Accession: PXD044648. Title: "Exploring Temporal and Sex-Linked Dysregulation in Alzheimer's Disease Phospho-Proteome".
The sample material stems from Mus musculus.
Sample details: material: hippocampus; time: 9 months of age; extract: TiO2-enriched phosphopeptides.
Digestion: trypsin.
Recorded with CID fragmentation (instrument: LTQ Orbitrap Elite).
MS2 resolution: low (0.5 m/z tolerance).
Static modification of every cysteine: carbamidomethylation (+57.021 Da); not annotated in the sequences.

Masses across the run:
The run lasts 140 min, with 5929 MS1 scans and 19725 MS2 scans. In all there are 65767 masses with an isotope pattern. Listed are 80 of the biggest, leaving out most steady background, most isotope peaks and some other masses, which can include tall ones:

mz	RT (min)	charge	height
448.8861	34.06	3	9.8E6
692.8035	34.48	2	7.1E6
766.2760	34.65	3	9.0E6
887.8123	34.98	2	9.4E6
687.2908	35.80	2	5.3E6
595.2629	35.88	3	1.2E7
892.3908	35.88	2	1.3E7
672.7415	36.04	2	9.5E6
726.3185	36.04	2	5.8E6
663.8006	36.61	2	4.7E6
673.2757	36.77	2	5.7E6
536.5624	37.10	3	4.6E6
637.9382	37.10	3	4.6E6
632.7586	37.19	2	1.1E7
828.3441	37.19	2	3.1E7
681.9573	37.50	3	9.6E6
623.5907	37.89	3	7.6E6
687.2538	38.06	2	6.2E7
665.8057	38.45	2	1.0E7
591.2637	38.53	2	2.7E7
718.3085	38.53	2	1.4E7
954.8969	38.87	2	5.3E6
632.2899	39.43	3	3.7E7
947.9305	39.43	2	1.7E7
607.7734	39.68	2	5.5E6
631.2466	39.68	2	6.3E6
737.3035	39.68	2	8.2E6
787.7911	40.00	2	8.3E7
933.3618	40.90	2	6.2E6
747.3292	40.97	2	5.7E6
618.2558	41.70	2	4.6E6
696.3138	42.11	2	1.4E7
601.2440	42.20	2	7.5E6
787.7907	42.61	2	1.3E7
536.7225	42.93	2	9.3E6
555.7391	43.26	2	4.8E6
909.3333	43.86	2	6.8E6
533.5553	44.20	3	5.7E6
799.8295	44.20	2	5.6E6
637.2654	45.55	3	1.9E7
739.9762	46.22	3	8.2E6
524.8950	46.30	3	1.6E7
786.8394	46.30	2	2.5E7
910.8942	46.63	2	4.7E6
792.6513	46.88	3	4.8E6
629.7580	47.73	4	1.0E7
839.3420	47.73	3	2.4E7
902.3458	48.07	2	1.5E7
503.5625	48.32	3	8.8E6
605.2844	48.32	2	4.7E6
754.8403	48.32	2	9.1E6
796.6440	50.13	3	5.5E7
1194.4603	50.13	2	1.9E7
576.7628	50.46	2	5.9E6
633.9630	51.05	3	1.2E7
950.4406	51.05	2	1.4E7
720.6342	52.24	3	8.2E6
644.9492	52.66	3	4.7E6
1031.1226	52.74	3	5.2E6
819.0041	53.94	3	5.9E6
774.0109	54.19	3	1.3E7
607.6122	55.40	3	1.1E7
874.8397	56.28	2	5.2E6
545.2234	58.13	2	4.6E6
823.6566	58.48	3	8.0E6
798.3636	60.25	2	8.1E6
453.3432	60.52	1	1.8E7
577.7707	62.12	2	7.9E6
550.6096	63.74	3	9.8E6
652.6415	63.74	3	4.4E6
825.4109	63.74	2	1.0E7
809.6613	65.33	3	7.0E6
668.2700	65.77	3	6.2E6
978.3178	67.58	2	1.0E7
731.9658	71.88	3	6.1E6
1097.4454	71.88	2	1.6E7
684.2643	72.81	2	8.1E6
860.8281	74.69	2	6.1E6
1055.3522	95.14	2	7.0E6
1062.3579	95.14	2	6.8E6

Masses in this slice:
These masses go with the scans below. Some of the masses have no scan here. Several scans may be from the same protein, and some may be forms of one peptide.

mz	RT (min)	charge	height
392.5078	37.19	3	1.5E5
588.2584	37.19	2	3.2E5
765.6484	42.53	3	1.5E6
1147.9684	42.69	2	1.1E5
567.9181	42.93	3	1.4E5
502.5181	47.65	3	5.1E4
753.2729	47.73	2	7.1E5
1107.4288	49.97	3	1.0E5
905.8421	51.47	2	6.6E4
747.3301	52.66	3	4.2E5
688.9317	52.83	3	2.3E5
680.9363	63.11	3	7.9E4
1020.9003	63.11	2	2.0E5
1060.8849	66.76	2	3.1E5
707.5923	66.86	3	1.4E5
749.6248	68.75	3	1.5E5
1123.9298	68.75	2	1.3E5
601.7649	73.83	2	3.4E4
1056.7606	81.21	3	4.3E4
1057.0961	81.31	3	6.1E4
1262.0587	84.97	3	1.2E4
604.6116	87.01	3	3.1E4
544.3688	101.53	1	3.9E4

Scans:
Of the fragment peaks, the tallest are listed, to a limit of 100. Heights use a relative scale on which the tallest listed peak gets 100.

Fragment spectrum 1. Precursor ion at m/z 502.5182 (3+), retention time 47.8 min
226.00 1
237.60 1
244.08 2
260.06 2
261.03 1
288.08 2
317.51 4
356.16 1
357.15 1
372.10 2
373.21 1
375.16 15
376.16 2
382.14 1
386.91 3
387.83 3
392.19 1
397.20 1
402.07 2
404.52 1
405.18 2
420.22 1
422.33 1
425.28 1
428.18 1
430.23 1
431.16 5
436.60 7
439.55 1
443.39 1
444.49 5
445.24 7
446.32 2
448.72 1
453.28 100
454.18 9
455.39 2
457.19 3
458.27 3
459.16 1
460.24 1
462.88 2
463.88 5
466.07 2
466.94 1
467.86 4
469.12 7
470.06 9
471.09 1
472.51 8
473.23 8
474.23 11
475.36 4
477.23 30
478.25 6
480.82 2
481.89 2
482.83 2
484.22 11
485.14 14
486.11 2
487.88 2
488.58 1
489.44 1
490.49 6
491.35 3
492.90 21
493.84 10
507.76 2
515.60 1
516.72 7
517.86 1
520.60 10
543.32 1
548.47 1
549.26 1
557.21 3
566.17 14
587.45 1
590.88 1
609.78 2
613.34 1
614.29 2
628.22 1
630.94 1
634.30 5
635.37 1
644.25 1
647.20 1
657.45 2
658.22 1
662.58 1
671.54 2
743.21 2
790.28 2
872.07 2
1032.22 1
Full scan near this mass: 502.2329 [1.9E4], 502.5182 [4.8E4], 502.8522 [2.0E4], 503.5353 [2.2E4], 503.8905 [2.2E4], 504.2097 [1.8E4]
Best hit: GCS[+79.9663]QDDECVSLR [strong, 90%]
Protein: Disks large-associated protein 1 (Dlgap1, Q9D415)
Peak annotations:
| m/z | ion |
|---|---|
| 375.16 | y3 |
| 566.17 | b9(2+) |
| 485.14 | a4 |
| 474.23 | y4 |
| 470.06 | parent-H3PO4(3+) |
| 436.60 | b7(2+) |
| 516.72 | b8(2+) |
| 634.30 | y5 |
| 467.86 | b8-H3PO4(2+) |
| 475.36 | y4+i |
| 457.19 | y4-NH3 |
| 387.83 | b7-H3PO4(2+) |
| 557.21 | b9-H2O(2+) |
| 376.16 | y3+i |
| 743.21 | b6 |
| 872.07 | b7 |
| 609.78 | b10(2+) |
| 635.37 | y5+i |

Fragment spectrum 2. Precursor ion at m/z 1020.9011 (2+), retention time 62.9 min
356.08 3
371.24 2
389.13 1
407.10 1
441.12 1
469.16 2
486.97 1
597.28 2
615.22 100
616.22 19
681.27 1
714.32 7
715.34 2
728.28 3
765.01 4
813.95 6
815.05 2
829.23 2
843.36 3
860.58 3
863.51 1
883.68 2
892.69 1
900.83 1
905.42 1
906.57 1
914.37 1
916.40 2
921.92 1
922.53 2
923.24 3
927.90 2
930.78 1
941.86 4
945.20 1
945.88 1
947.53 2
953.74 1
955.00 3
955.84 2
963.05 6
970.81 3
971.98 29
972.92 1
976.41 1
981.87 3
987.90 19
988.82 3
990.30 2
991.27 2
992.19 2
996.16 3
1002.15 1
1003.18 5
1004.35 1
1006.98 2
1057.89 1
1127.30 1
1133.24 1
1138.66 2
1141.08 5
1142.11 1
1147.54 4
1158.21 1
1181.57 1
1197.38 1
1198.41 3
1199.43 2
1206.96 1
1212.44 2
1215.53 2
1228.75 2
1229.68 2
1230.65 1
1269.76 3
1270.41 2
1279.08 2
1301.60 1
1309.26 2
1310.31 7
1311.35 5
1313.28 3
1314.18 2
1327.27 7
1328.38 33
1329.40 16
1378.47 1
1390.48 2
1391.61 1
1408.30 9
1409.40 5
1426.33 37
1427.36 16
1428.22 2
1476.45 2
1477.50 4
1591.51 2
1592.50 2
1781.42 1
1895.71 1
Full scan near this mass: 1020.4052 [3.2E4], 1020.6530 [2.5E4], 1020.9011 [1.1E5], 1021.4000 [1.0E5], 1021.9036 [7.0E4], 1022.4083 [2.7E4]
Best hit: SAYQDYDS[+79.9663]DSDVPEELK [moderate, 80%]; else SAYQDYDSDS[+79.9663]DVPEELK [very weak, 15%]
The site of the modification is ambiguous.
Protein: Syndetin (Vps50, Q8CI71)
Peak annotations (first sequence):
| m/z | ion |
|---|---|
| 615.22 | y5 |
| 1426.33 | b12 |
| 1328.38 | b12-H3PO4 |
| 971.98 | parent-H3PO4(2+) |
| 616.22 | y5+i |
| 1329.40 | b12-H3PO4+i |
| 1427.36 | b12+i |
| 1408.30 | b12-H2O |
| 1310.31 | b11-NH3 |
| 1327.27 | b11 |
| 714.32 | y6 |
| 1311.35 | b11-NH3+i |
| 941.86 | y15(2+) |
| 1198.41 | y10 |
| 843.36 | b7 |
| 728.28 | b6 |
| 1313.28 | y11 |
| 992.19 | b8-H2O |
| 1314.18 | y11+i |
| 715.34 | y6+i |
| 371.24 | y3-H2O |
| 1199.43 | y10+i |
| 1591.51 | y13 |
| 1592.50 | y13+i |
| 1215.53 | y11-H3PO4 |
| 1378.47 | y12-H3PO4 |

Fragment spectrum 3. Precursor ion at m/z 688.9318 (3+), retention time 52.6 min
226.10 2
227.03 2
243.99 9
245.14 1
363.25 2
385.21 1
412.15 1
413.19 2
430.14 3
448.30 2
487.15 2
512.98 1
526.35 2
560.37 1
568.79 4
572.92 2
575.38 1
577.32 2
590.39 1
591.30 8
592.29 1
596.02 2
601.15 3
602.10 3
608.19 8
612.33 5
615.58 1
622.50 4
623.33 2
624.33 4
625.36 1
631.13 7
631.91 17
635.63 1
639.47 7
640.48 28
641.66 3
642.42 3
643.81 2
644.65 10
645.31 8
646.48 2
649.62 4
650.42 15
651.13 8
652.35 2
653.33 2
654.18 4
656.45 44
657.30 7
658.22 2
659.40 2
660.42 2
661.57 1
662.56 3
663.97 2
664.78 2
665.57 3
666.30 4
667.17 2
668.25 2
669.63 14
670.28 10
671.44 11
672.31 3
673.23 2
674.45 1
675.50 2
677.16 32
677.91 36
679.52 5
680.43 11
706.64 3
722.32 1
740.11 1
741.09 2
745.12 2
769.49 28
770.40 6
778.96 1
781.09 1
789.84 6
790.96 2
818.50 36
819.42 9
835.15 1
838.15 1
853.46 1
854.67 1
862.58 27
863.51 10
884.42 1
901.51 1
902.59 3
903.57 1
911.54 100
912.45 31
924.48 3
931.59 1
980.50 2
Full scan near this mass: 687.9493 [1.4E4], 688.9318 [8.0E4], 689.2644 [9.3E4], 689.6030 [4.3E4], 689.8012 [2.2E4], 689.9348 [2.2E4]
Best hit: DQWGS[+79.9663]EEEEEAGGYRDK [very strong, 99%]
Protein: Cdc42 effector protein 4 (Cdc42ep4, Q9JM96)
Peak annotations:
| m/z | ion |
|---|---|
| 911.54 | y15(2+) |
| 656.45 | parent-H3PO4(3+) |
| 818.50 | y14(2+) |
| 769.49 | y14-H3PO4(2+) |
| 862.58 | y15-H3PO4(2+) |
| 650.42 | b10(2+) |
| 789.84 | y13(2+) |
| 654.18 | b5 |
| 430.14 | b3 |

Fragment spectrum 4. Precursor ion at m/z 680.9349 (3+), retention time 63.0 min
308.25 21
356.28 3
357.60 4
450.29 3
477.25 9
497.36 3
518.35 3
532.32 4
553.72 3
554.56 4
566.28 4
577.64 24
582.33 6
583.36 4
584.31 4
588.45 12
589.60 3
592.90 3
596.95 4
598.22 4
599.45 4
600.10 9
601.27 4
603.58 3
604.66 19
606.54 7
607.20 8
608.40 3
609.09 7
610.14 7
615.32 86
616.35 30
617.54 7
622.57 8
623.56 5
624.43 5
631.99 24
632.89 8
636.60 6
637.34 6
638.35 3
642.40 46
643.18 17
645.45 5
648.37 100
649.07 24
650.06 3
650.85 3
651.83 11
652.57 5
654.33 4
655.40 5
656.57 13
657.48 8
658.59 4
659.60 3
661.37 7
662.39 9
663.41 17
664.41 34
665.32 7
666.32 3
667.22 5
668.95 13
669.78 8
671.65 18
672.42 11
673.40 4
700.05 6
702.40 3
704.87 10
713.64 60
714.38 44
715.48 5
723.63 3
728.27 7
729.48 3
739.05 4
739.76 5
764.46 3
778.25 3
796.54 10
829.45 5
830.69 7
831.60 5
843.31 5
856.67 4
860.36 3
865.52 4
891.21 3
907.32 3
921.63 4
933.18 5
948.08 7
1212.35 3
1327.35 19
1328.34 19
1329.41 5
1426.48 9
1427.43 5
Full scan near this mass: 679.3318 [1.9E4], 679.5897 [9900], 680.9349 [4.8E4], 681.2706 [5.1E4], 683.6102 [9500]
Best hit: SAYQDYDS[+79.9663]DSDVPEELK [strong, 95%]
Protein: Syndetin (Vps50, Q8CI71)
Peak annotations:
| m/z | ion |
|---|---|
| 648.37 | parent-H3PO4(3+) |
| 615.32 | y5 |
| 713.64 | b12(2+) |
| 714.38 | y6 |
| 664.41 | b11(2+) |
| 616.35 | y5+i |
| 308.25 | y5(2+) |
| 1328.34 | b12-H3PO4 |
| 1327.35 | b11 |
| 704.87 | b12-H2O(2+) |
| 796.54 | y13(2+) |
| 1426.48 | b12 |
| 600.10 | y10(2+) |
| 728.27 | b6 |
| 1427.43 | b12+i |
| 843.31 | b7 |
| 1329.41 | b12-H3PO4+i |
| 829.45 | y7 |
| 715.48 | y6+i |
| 860.36 | y14(2+) |
| 1212.35 | b10 |
| 518.35 | y4 |

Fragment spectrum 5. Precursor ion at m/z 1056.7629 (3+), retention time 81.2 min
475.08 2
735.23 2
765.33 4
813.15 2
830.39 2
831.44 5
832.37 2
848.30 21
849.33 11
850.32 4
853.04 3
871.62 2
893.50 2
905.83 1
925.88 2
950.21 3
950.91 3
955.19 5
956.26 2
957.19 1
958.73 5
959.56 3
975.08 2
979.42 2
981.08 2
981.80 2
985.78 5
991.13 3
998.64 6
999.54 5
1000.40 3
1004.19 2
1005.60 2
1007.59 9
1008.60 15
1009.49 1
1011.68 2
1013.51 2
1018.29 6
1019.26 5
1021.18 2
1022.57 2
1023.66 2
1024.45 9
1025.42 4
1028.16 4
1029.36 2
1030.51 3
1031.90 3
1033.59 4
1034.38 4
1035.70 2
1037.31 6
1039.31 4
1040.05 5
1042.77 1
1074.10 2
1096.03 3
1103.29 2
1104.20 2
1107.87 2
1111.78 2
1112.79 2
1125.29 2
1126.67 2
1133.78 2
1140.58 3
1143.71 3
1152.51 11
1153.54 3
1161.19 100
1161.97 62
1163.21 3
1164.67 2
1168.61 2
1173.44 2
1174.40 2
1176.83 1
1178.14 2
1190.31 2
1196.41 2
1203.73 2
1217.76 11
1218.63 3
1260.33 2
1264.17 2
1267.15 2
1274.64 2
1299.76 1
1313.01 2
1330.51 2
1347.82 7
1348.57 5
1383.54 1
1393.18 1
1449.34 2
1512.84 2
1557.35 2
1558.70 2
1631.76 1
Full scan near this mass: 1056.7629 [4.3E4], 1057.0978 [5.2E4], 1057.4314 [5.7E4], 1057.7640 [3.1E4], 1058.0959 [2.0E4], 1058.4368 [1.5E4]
Best hit: NCEAPYIPEVSS[+79.9663]PTDTSNFDVDDDCLK [moderate, 75%]; else NCEAPYIPEVSSPT[+79.9663]DTSNFDVDDDCLK [very weak, 5%]
The site of the modification is ambiguous.
Protein: Serine/threonine-protein kinase MRCK alpha (Cdc42bpa, Q3UU96), if the peptide is right
Peak annotations (first sequence):
| m/z | ion |
|---|---|
| 1161.19 | y20(2+) |
| 848.30 | b7 |
| 1217.76 | y21(2+) |
| 849.33 | b7+i |
| 1024.45 | parent-H3PO4(3+) |
| 1347.82 | y23(2+) |
| 765.33 | y6 |
| 475.08 | b4 |

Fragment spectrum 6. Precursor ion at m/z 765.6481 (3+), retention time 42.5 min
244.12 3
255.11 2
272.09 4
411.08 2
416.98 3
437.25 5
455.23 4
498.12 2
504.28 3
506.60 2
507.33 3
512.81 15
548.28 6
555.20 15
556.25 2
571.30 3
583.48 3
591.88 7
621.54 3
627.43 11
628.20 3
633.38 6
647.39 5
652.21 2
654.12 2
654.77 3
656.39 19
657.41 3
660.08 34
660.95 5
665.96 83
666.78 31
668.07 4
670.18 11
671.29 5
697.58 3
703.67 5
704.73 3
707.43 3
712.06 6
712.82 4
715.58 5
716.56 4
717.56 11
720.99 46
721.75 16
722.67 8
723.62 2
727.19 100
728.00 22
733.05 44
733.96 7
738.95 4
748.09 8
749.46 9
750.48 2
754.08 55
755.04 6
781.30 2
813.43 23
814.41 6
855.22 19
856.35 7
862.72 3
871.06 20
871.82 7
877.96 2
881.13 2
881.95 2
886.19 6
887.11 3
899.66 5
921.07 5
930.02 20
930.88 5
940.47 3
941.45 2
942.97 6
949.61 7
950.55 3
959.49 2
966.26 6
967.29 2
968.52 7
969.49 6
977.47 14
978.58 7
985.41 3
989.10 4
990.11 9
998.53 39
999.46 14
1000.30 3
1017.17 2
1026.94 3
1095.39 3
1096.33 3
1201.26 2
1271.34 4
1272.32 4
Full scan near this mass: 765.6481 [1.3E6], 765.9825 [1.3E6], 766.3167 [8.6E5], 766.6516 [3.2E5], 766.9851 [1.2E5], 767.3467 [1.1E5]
Best hit: GKPGVDGYNGS[+79.9663]RGDPGY[+79.9663]PGER [very weak, 35%]; else GKPGVDGY[+79.9663]NGSRGDPGY[+79.9663]PGER [very weak, 30%]
The site of the modification is ambiguous.
Protein: Collagen alpha-4(IV) chain (Col4a4, Q9QZR9), if the peptide is right
Peak annotations (first sequence):
| m/z | ion |
|---|---|
| 720.99 | b14(2+) |
| 733.05 | parent-H3PO4(3+) |
| 855.22 | y7 |
| 856.35 | y7+i |

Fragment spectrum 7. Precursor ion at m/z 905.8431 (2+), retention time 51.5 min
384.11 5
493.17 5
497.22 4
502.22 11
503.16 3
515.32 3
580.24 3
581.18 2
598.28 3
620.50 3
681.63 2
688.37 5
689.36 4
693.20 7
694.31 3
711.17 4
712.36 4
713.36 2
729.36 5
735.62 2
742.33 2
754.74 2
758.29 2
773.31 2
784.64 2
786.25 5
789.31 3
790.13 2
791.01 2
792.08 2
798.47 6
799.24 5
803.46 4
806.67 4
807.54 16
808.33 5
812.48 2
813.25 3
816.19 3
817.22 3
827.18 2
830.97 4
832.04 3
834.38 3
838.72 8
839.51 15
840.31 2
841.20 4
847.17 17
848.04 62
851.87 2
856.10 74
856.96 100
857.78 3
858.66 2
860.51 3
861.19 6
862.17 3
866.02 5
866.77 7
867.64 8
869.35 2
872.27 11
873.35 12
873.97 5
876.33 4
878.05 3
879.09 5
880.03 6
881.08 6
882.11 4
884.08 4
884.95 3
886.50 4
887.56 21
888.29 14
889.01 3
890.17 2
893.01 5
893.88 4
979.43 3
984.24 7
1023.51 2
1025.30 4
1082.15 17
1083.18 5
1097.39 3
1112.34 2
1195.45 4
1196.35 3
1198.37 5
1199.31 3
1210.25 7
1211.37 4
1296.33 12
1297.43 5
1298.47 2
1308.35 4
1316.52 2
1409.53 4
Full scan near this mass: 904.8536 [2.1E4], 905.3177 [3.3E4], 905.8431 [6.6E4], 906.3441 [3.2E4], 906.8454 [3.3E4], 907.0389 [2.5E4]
Best hit: ENSALTLT[+79.9663]DS[+79.9663]DNENK [very strong, 99%]
Protein: Teneurin-2 (Tenm2, Q9WTS5)
Peak annotations:
| m/z | ion |
|---|---|
| 856.96 | parent-H3PO4(2+) |
| 1082.15 | y8 |
| 1296.33 | y10 |
| 984.24 | y8-H3PO4 |
| 688.37 | y6-H3PO4 |
| 1198.37 | y10-H3PO4 |
| 1297.43 | y10+i |
| 384.11 | b4-H2O |
| 1083.18 | y8+i |
| 786.25 | y6 |
| 729.36 | b7 |
| 1195.45 | y9 |
| 497.22 | b5-H2O |
| 803.46 | y7-H3PO4 |
| 1025.30 | b9 |
| 1409.53 | y11 |
| 1199.31 | y10-H3PO4+i |
| 515.32 | b5 |
| 1196.35 | y9+i |
| 1097.39 | y9-H3PO4 |
| 812.48 | b8-H3PO4 |

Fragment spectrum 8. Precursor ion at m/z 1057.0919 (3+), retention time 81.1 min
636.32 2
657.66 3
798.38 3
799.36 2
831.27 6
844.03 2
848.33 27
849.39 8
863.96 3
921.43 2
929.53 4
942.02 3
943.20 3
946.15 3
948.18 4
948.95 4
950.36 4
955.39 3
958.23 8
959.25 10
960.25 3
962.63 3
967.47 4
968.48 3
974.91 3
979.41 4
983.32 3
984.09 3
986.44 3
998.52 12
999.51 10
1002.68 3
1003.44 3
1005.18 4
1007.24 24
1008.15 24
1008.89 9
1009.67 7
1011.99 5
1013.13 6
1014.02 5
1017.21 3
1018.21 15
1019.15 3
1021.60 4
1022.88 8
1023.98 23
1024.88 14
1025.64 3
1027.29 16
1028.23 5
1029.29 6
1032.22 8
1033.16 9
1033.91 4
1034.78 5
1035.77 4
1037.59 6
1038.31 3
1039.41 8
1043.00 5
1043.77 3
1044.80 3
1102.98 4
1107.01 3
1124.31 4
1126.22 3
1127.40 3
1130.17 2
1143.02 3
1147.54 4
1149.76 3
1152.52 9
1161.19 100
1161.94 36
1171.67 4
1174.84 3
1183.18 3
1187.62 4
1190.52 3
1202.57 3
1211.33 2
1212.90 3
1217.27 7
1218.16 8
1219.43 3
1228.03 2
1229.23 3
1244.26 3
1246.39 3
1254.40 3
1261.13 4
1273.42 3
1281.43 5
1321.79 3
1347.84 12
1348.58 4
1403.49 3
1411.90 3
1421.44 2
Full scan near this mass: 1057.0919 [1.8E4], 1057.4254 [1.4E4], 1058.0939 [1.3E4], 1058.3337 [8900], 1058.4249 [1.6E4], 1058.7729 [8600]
Best hit: NCEAPYIPEVSS[+79.9663]PTDTSNFDVDDDCLK at M+1 [very weak, 25%]; else NCEAPYIPEVS[+79.9663]SPTDTSNFDVDDDCLK at M+1 [very weak, 10%]
The site of the modification is ambiguous.
Protein: Serine/threonine-protein kinase MRCK alpha (Cdc42bpa, Q3UU96), if the peptide is right
Peak annotations (first sequence):
| m/z | ion |
|---|---|
| 1161.19 | y20(2+) |
| 848.33 | b7 |
| 1347.84 | y23(2+) |
| 998.52 | y17(2+) |
| 849.39 | b7+i |
| 979.41 | y8 |

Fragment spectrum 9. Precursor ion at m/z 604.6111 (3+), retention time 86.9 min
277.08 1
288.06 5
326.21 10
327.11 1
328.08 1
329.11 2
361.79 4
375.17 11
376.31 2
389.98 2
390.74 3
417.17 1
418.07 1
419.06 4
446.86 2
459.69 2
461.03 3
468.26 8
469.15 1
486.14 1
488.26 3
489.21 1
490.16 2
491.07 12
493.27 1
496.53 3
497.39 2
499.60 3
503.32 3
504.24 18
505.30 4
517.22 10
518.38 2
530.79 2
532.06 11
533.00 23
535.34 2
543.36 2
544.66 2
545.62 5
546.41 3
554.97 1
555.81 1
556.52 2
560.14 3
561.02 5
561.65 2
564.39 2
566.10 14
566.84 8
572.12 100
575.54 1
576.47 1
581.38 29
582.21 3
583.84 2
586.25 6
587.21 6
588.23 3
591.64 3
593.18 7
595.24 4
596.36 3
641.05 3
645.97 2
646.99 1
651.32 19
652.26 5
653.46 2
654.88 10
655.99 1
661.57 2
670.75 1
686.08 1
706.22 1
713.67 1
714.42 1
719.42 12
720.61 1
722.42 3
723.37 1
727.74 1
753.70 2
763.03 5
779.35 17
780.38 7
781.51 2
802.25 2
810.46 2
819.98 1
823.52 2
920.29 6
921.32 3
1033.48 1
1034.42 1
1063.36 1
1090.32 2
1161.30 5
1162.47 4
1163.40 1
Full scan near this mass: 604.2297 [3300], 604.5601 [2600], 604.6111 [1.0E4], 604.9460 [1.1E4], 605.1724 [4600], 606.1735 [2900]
Best hit: S[+79.9663]PPESLNDLGAFESLR [moderate, 75%]; else SPPES[+79.9663]LNDLGAFESLR [very weak, 25%]
The site of the modification is ambiguous.
Protein: Syndetin (Vps50, Q8CI71)
Peak annotations (first sequence):
| m/z | ion |
|---|---|
| 572.12 | parent-H3PO4(3+) |
| 581.38 | b11(2+) |
| 651.32 | y5 |
| 504.24 | y4 |
| 779.35 | y7 |
| 491.07 | b4 |
| 719.42 | b13(2+) |
| 532.06 | b11-H3PO4(2+) |
| 375.17 | y3 |
| 326.21 | y5(2+) |
| 517.22 | b9(2+) |
| 654.88 | b12(2+) |
| 468.26 | b9-H3PO4(2+) |
| 593.18 | b6-H3PO4 |
| 780.38 | y7+i |
| 920.29 | b8 |
| 505.30 | y4+i |
| 722.42 | y6 |
| 560.14 | b5-H2O |
| 921.32 | b8+i |
| 1090.32 | b10 |
| 376.31 | y3+i |
| 723.37 | y6+i |

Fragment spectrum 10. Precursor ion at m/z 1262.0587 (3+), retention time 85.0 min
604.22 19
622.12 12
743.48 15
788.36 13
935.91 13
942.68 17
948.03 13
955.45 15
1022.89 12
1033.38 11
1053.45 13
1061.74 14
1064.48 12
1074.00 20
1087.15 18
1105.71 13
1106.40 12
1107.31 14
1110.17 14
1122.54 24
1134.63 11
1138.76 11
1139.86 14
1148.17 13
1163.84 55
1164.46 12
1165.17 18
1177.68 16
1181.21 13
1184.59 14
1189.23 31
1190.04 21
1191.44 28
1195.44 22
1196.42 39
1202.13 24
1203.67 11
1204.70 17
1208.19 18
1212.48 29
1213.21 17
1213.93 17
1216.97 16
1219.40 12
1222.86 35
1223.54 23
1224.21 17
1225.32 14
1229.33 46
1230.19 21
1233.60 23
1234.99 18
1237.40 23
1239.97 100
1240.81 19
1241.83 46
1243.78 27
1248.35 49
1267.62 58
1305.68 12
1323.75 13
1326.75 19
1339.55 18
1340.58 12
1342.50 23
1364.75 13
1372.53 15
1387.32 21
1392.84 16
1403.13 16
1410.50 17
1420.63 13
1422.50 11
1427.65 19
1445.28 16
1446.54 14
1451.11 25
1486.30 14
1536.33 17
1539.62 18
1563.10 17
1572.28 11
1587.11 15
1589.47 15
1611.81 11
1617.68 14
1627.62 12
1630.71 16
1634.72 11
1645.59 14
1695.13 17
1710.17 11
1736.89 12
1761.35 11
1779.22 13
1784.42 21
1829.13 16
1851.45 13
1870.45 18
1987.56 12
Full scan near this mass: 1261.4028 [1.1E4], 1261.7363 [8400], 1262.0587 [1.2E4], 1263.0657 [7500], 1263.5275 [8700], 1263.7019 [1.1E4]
Best hit: unassigned

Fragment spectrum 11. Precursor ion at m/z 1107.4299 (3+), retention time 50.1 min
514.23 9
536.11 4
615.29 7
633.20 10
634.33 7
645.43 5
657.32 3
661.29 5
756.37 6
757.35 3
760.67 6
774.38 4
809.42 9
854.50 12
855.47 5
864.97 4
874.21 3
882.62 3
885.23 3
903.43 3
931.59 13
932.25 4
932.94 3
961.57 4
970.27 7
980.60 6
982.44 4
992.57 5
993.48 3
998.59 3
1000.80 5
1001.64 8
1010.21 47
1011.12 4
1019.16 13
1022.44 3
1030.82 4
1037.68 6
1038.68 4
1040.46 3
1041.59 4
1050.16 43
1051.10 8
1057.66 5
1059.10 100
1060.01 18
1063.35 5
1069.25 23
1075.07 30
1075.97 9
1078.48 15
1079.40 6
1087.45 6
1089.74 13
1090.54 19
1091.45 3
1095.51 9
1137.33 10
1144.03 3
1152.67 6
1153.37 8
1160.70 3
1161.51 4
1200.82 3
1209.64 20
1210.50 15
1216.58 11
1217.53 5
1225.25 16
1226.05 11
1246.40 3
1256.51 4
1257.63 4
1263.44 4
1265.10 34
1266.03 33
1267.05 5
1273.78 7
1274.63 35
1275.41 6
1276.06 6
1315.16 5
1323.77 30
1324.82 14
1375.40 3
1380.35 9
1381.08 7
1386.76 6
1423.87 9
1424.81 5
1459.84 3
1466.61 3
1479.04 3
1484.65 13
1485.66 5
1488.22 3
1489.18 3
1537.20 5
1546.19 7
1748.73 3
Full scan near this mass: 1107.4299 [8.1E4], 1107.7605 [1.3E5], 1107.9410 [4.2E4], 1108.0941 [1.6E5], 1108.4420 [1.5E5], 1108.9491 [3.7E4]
Best hit: TEDESLVENNDNVDETEGS[+79.9663]EEEDRENDK [moderate, 75%]; else TEDESLVENNDNVDET[+79.9663]EGSEEEDRENDK [very weak, 20%]
The site of the modification is ambiguous.
Protein: Isoform 2 of Nuclear autoantigenic sperm protein (Nasp, Q99MD9-2)
Peak annotations (first sequence):
| m/z | ion |
|---|---|
| 1265.10 | y21-H2O(2+) |
| 1075.07 | parent-H3PO4(3+) |
| 1323.77 | y22(2+) |
| 1209.64 | y20(2+) |
| 1225.25 | y21-H3PO4(2+) |
| 931.59 | y15(2+) |
| 1423.87 | y24(2+) or b25-H3PO4(2+) |
| 809.42 | y13(2+) |
| 1095.51 | y18(2+) |
| 1380.35 | y23(2+) |
| 756.37 | b7-H2O |
| 1152.67 | y19(2+) |
| 661.29 | y5 |
| 774.38 | b7 |
| 1246.40 | b11 |
| 757.35 | b7-H2O+i |
| 1488.22 | y25(2+) |
| 903.43 | b8 |
| 657.32 | b6-H2O |
| 1160.70 | y20-H3PO4(2+) |

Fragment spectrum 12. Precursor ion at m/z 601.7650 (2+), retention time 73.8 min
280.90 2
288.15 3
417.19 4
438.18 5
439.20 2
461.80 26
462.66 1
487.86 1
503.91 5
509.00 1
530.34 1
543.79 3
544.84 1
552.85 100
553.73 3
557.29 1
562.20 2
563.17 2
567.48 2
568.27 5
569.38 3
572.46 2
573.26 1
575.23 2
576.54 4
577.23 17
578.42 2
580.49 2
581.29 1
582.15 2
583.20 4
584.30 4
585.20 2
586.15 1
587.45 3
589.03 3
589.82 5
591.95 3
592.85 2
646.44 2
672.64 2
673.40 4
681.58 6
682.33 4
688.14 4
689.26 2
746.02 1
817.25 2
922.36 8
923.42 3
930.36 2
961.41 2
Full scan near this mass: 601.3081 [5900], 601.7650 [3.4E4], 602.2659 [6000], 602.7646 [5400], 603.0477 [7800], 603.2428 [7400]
Best hit: S[+79.9663]LPGS[+79.9663]ALELR [very strong, 99%]
Protein: Liprin-alpha-3 (Ppfia3, P60469)
Peak annotations:
| m/z | ion |
|---|---|
| 552.85 | parent-H3PO4(2+) |
| 461.80 | y8(2+) |
| 922.36 | y8 |
| 688.14 | b7-H3PO4 |
| 923.42 | y8+i |
| 288.15 | y2 |
| 280.90 | b2 |
| 817.25 | b8-H3PO4 |
| 575.23 | b6-H3PO4 |
| 930.36 | b9-H3PO4 |
| 689.26 | b7-H3PO4+i |

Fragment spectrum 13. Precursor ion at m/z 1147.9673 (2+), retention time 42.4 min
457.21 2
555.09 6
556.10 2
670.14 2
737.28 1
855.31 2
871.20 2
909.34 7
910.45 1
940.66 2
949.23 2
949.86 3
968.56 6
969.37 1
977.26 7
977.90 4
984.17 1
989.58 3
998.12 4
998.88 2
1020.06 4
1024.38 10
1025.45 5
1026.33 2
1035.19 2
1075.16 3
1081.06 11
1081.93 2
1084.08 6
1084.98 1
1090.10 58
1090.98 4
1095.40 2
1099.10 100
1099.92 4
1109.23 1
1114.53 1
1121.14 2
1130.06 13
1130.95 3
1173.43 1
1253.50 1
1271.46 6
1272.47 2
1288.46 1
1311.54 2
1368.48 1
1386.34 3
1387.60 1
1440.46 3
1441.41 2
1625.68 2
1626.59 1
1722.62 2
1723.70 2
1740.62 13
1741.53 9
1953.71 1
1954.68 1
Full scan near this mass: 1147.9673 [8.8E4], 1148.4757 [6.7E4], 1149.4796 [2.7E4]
Best hit: WLHSGRGDDASEEGQNGS[+79.9663]SPK at M+1 [strong, 90%]
Protein: Alpha-adducin (Add1, Q9QYC0)
Peak annotations:
| m/z | ion |
|---|---|
| 1024.38 | b9 |
| 909.34 | b8 |
| 555.09 | y5 |
| 998.12 | y19(2+) |
| 1440.46 | b13 |
| 1625.68 | b15 |
| 1311.54 | b12 |
| 1441.41 | b13+i |
| 556.10 | y5+i |
| 457.21 | y5-H3PO4 |
| 910.45 | b8+i |
| 1626.59 | b15+i |

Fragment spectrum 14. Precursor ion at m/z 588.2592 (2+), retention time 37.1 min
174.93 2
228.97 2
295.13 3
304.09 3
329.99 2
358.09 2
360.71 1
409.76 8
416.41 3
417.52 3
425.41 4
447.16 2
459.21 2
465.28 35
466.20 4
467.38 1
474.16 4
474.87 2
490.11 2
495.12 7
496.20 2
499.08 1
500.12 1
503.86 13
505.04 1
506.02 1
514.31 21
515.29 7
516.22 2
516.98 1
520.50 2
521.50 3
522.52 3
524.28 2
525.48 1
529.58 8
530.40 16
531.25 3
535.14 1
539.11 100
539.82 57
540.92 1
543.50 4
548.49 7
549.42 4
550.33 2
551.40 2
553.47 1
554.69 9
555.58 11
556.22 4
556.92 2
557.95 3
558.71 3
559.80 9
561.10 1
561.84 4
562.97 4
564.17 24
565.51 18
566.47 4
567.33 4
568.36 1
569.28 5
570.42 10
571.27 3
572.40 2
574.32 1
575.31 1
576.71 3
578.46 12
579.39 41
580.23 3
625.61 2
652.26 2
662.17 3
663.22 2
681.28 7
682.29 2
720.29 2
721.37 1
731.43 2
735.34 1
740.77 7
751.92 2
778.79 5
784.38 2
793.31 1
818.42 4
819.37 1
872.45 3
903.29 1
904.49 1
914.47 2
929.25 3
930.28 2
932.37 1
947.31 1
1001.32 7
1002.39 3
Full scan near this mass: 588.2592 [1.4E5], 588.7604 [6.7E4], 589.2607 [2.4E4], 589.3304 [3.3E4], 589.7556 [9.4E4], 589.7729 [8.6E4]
Best hit: VEEHS[+79.9663]PLER [very strong, 99%]
Protein: Voltage-dependent L-type calcium channel subunit beta-3 (Cacnb3, P54285)
Peak annotations:
| m/z | ion |
|---|---|
| 539.11 | parent-H3PO4(2+) |
| 579.39 | parent-H2O(2+) |
| 465.28 | y7-H2O(2+) |
| 564.17 | b5-H3PO4 |
| 514.31 | y4 |
| 409.76 | y6(2+) |
| 1001.32 | b8 |
| 515.29 | y4+i |
| 495.12 | b4 |
| 681.28 | y5 |
| 818.42 | y6 |
| 1002.39 | b8+i |
| 304.09 | y2 |
| 872.45 | b7 |
| 662.17 | b5 |
| 720.29 | y6-H3PO4 |
| 228.97 | b2 |
| 682.29 | y5+i |
| 819.37 | y6+i |
| 721.37 | y6-H3PO4+i |

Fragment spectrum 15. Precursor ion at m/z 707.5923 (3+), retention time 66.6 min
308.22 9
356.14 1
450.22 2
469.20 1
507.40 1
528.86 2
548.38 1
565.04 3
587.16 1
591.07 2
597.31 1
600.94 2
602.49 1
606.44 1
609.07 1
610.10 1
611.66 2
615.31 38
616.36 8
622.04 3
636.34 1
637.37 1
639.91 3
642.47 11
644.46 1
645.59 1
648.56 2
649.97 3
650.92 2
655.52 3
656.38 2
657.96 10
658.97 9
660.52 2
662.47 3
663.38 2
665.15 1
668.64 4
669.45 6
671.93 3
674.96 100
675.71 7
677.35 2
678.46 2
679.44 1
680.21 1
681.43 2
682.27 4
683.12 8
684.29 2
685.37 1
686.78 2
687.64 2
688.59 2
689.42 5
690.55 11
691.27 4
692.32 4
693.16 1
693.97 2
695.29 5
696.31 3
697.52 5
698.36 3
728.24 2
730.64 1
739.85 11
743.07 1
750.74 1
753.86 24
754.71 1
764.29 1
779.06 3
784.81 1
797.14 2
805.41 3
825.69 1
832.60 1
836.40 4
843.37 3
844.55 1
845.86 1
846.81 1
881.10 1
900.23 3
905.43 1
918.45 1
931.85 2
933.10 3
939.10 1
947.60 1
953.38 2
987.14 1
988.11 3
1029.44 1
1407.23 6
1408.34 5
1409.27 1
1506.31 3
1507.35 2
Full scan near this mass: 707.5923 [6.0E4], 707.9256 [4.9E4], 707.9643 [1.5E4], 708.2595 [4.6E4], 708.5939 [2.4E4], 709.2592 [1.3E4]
Relative to scan 4, the neutral mass is about 79.97 Da heavier. Recurring here: that scan's b6, b7, y5 and y5(2+). Shifted by that mass, divided by the ion's charge: that scan's b11 to 1407.23, b12 to 1506.31, b12(2+) to 753.86, y10(2+) to 639.91, y13(2+) to 836.40.
Best hit: SAYQDYDS[+79.9663]DS[+79.9663]DVPEELK [very strong, 99%]
Protein: Syndetin (Vps50, Q8CI71)
Peak annotations:
| m/z | ion |
|---|---|
| 674.96 | parent-H3PO4(3+) |
| 615.31 | y5 |
| 753.86 | b12(2+) |
| 308.22 | y5(2+) |
| 616.36 | y5+i |
| 1407.23 | b11 |
| 695.29 | b11-H2O(2+) |
| 836.40 | y13(2+) |
| 1506.31 | b12 |
| 933.10 | y15-H3PO4(2+) |
| 779.06 | y12(2+) |
| 843.37 | b7 |
| 639.91 | y10(2+) |
| 565.04 | b5 |
| 988.11 | b16(2+) |
| 900.23 | y14(2+) |
| 450.22 | b4 |
| 1507.35 | b12+i |
| 728.24 | b6 |
| 844.55 | b7+i |

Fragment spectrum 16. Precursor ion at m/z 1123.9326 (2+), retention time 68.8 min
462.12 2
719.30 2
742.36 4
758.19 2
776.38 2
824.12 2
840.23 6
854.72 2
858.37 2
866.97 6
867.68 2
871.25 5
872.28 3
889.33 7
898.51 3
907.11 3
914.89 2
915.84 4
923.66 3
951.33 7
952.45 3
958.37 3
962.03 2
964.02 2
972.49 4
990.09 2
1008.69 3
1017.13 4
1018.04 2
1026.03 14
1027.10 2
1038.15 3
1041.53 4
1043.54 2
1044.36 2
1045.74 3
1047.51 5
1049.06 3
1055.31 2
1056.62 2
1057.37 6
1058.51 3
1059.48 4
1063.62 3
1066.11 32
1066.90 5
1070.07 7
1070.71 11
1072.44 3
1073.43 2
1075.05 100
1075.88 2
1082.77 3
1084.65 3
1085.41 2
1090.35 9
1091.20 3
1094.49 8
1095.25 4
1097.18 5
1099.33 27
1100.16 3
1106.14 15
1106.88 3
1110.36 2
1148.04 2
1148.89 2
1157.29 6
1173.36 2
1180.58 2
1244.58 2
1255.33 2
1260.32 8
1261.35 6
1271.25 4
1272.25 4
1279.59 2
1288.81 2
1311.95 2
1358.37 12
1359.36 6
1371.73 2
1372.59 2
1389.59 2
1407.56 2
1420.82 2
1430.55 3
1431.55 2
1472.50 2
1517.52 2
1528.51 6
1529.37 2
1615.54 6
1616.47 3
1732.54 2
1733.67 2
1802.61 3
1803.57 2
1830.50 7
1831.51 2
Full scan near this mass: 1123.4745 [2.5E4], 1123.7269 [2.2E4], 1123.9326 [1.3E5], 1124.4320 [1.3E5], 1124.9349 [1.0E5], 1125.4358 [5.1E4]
Best hit: GDMISQSGLSNSTES[+79.9663]LDS[+79.9663]MK [very strong, 99%]
Protein: Disks large-associated protein 1 (Dlgap1, Q9D415)
Peak annotations:
| m/z | ion |
|---|---|
| 1075.05 | parent-H3PO4(2+) |
| 1358.37 | y11 |
| 1090.35 | b11 |
| 1260.32 | y11-H3PO4 |
| 889.33 | b9 |
| 840.23 | y6 |
| 1615.54 | y14 |
| 1359.36 | y11+i |
| 1528.51 | y13 |
| 1157.29 | y9 |
| 1261.35 | y11-H3PO4+i |
| 1271.25 | y10 |
| 1059.48 | y9-H3PO4 |
| 1272.25 | y10+i |
| 915.84 | y16(2+) |
| 1430.55 | y13-H3PO4 |
| 1072.44 | b11-H2O |
| 1802.61 | b17 |
| 1616.47 | y14+i |
| 1091.20 | b11+i |
| 958.37 | b10-H2O |
| 719.30 | b7 |
| 776.38 | b8 |
| 1517.52 | y14-H3PO4 |
| 1389.59 | b14-H2O |
| 1732.54 | y16-H3PO4 |
| 1529.37 | y13+i |
| 1407.56 | b14 |
| 1173.36 | y10-H3PO4 |
| 1733.67 | y16-H3PO4+i |
| 1803.57 | b17+i |
| 1431.55 | y13-H3PO4+i |
| 462.12 | y4-H3PO4 |

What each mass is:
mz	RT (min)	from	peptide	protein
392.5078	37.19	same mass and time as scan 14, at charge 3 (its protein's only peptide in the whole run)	VEEHS[+79.9663]PLER	Cacnb3 (rests on one peptide)
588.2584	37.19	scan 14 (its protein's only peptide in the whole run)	VEEHS[+79.9663]PLER	Cacnb3 (rests on one peptide)
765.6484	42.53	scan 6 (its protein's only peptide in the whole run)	GKPGVDGYNGS[+79.9663]RGDPGY[+79.9663]PGER (only a guess)	Col4a4, if the peptide is right (rests on one peptide)
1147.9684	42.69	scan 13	WLHSGRGDDASEEGQNGS[+79.9663]SPK at M+1	Add1
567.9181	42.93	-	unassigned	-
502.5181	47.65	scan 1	GCS[+79.9663]QDDECVSLR	Dlgap1
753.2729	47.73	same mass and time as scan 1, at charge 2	GCS[+79.9663]QDDECVSLR	Dlgap1
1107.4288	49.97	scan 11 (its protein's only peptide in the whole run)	TEDESLVENNDNVDETEGS[+79.9663]EEEDRENDK (site uncertain)	Nasp (rests on one peptide)
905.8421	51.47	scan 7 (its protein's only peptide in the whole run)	ENSALTLT[+79.9663]DS[+79.9663]DNENK	Tenm2 (rests on one peptide)
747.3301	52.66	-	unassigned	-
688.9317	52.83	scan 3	DQWGS[+79.9663]EEEEEAGGYRDK	Cdc42ep4
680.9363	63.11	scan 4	SAYQDYDS[+79.9663]DSDVPEELK	Vps50
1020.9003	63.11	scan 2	SAYQDYDS[+79.9663]DSDVPEELK (site uncertain)	Vps50
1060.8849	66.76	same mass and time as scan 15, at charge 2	SAYQDYDS[+79.9663]DS[+79.9663]DVPEELK	Vps50
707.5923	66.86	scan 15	SAYQDYDS[+79.9663]DS[+79.9663]DVPEELK	Vps50
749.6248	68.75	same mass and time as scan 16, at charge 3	GDMISQSGLSNSTES[+79.9663]LDS[+79.9663]MK	Dlgap1
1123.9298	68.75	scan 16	GDMISQSGLSNSTES[+79.9663]LDS[+79.9663]MK	Dlgap1
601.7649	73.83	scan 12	S[+79.9663]LPGS[+79.9663]ALELR	Ppfia3
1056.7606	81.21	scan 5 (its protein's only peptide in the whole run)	NCEAPYIPEVSS[+79.9663]PTDTSNFDVDDDCLK (uncertain)	Cdc42bpa, if the peptide is right (rests on one peptide)
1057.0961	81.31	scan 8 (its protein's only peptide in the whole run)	NCEAPYIPEVSS[+79.9663]PTDTSNFDVDDDCLK at M+1 (only a guess)	Cdc42bpa, if the peptide is right (rests on one peptide)
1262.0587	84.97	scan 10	unassigned	-
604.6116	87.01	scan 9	S[+79.9663]PPESLNDLGAFESLR (site uncertain)	Vps50
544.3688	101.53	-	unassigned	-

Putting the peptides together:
- Scans 1 and 16: 2 peptides of Disks large-associated protein 1 (Dlgap1, Q9D415). These scans cover residues 507-518 and 594-613 of its 992 residues.
- Scans 2, 4, 9 and 15: 2 peptides of Syndetin (Vps50, Q8CI71). These scans cover residues 15-30 and 552-568 of its 964 residues.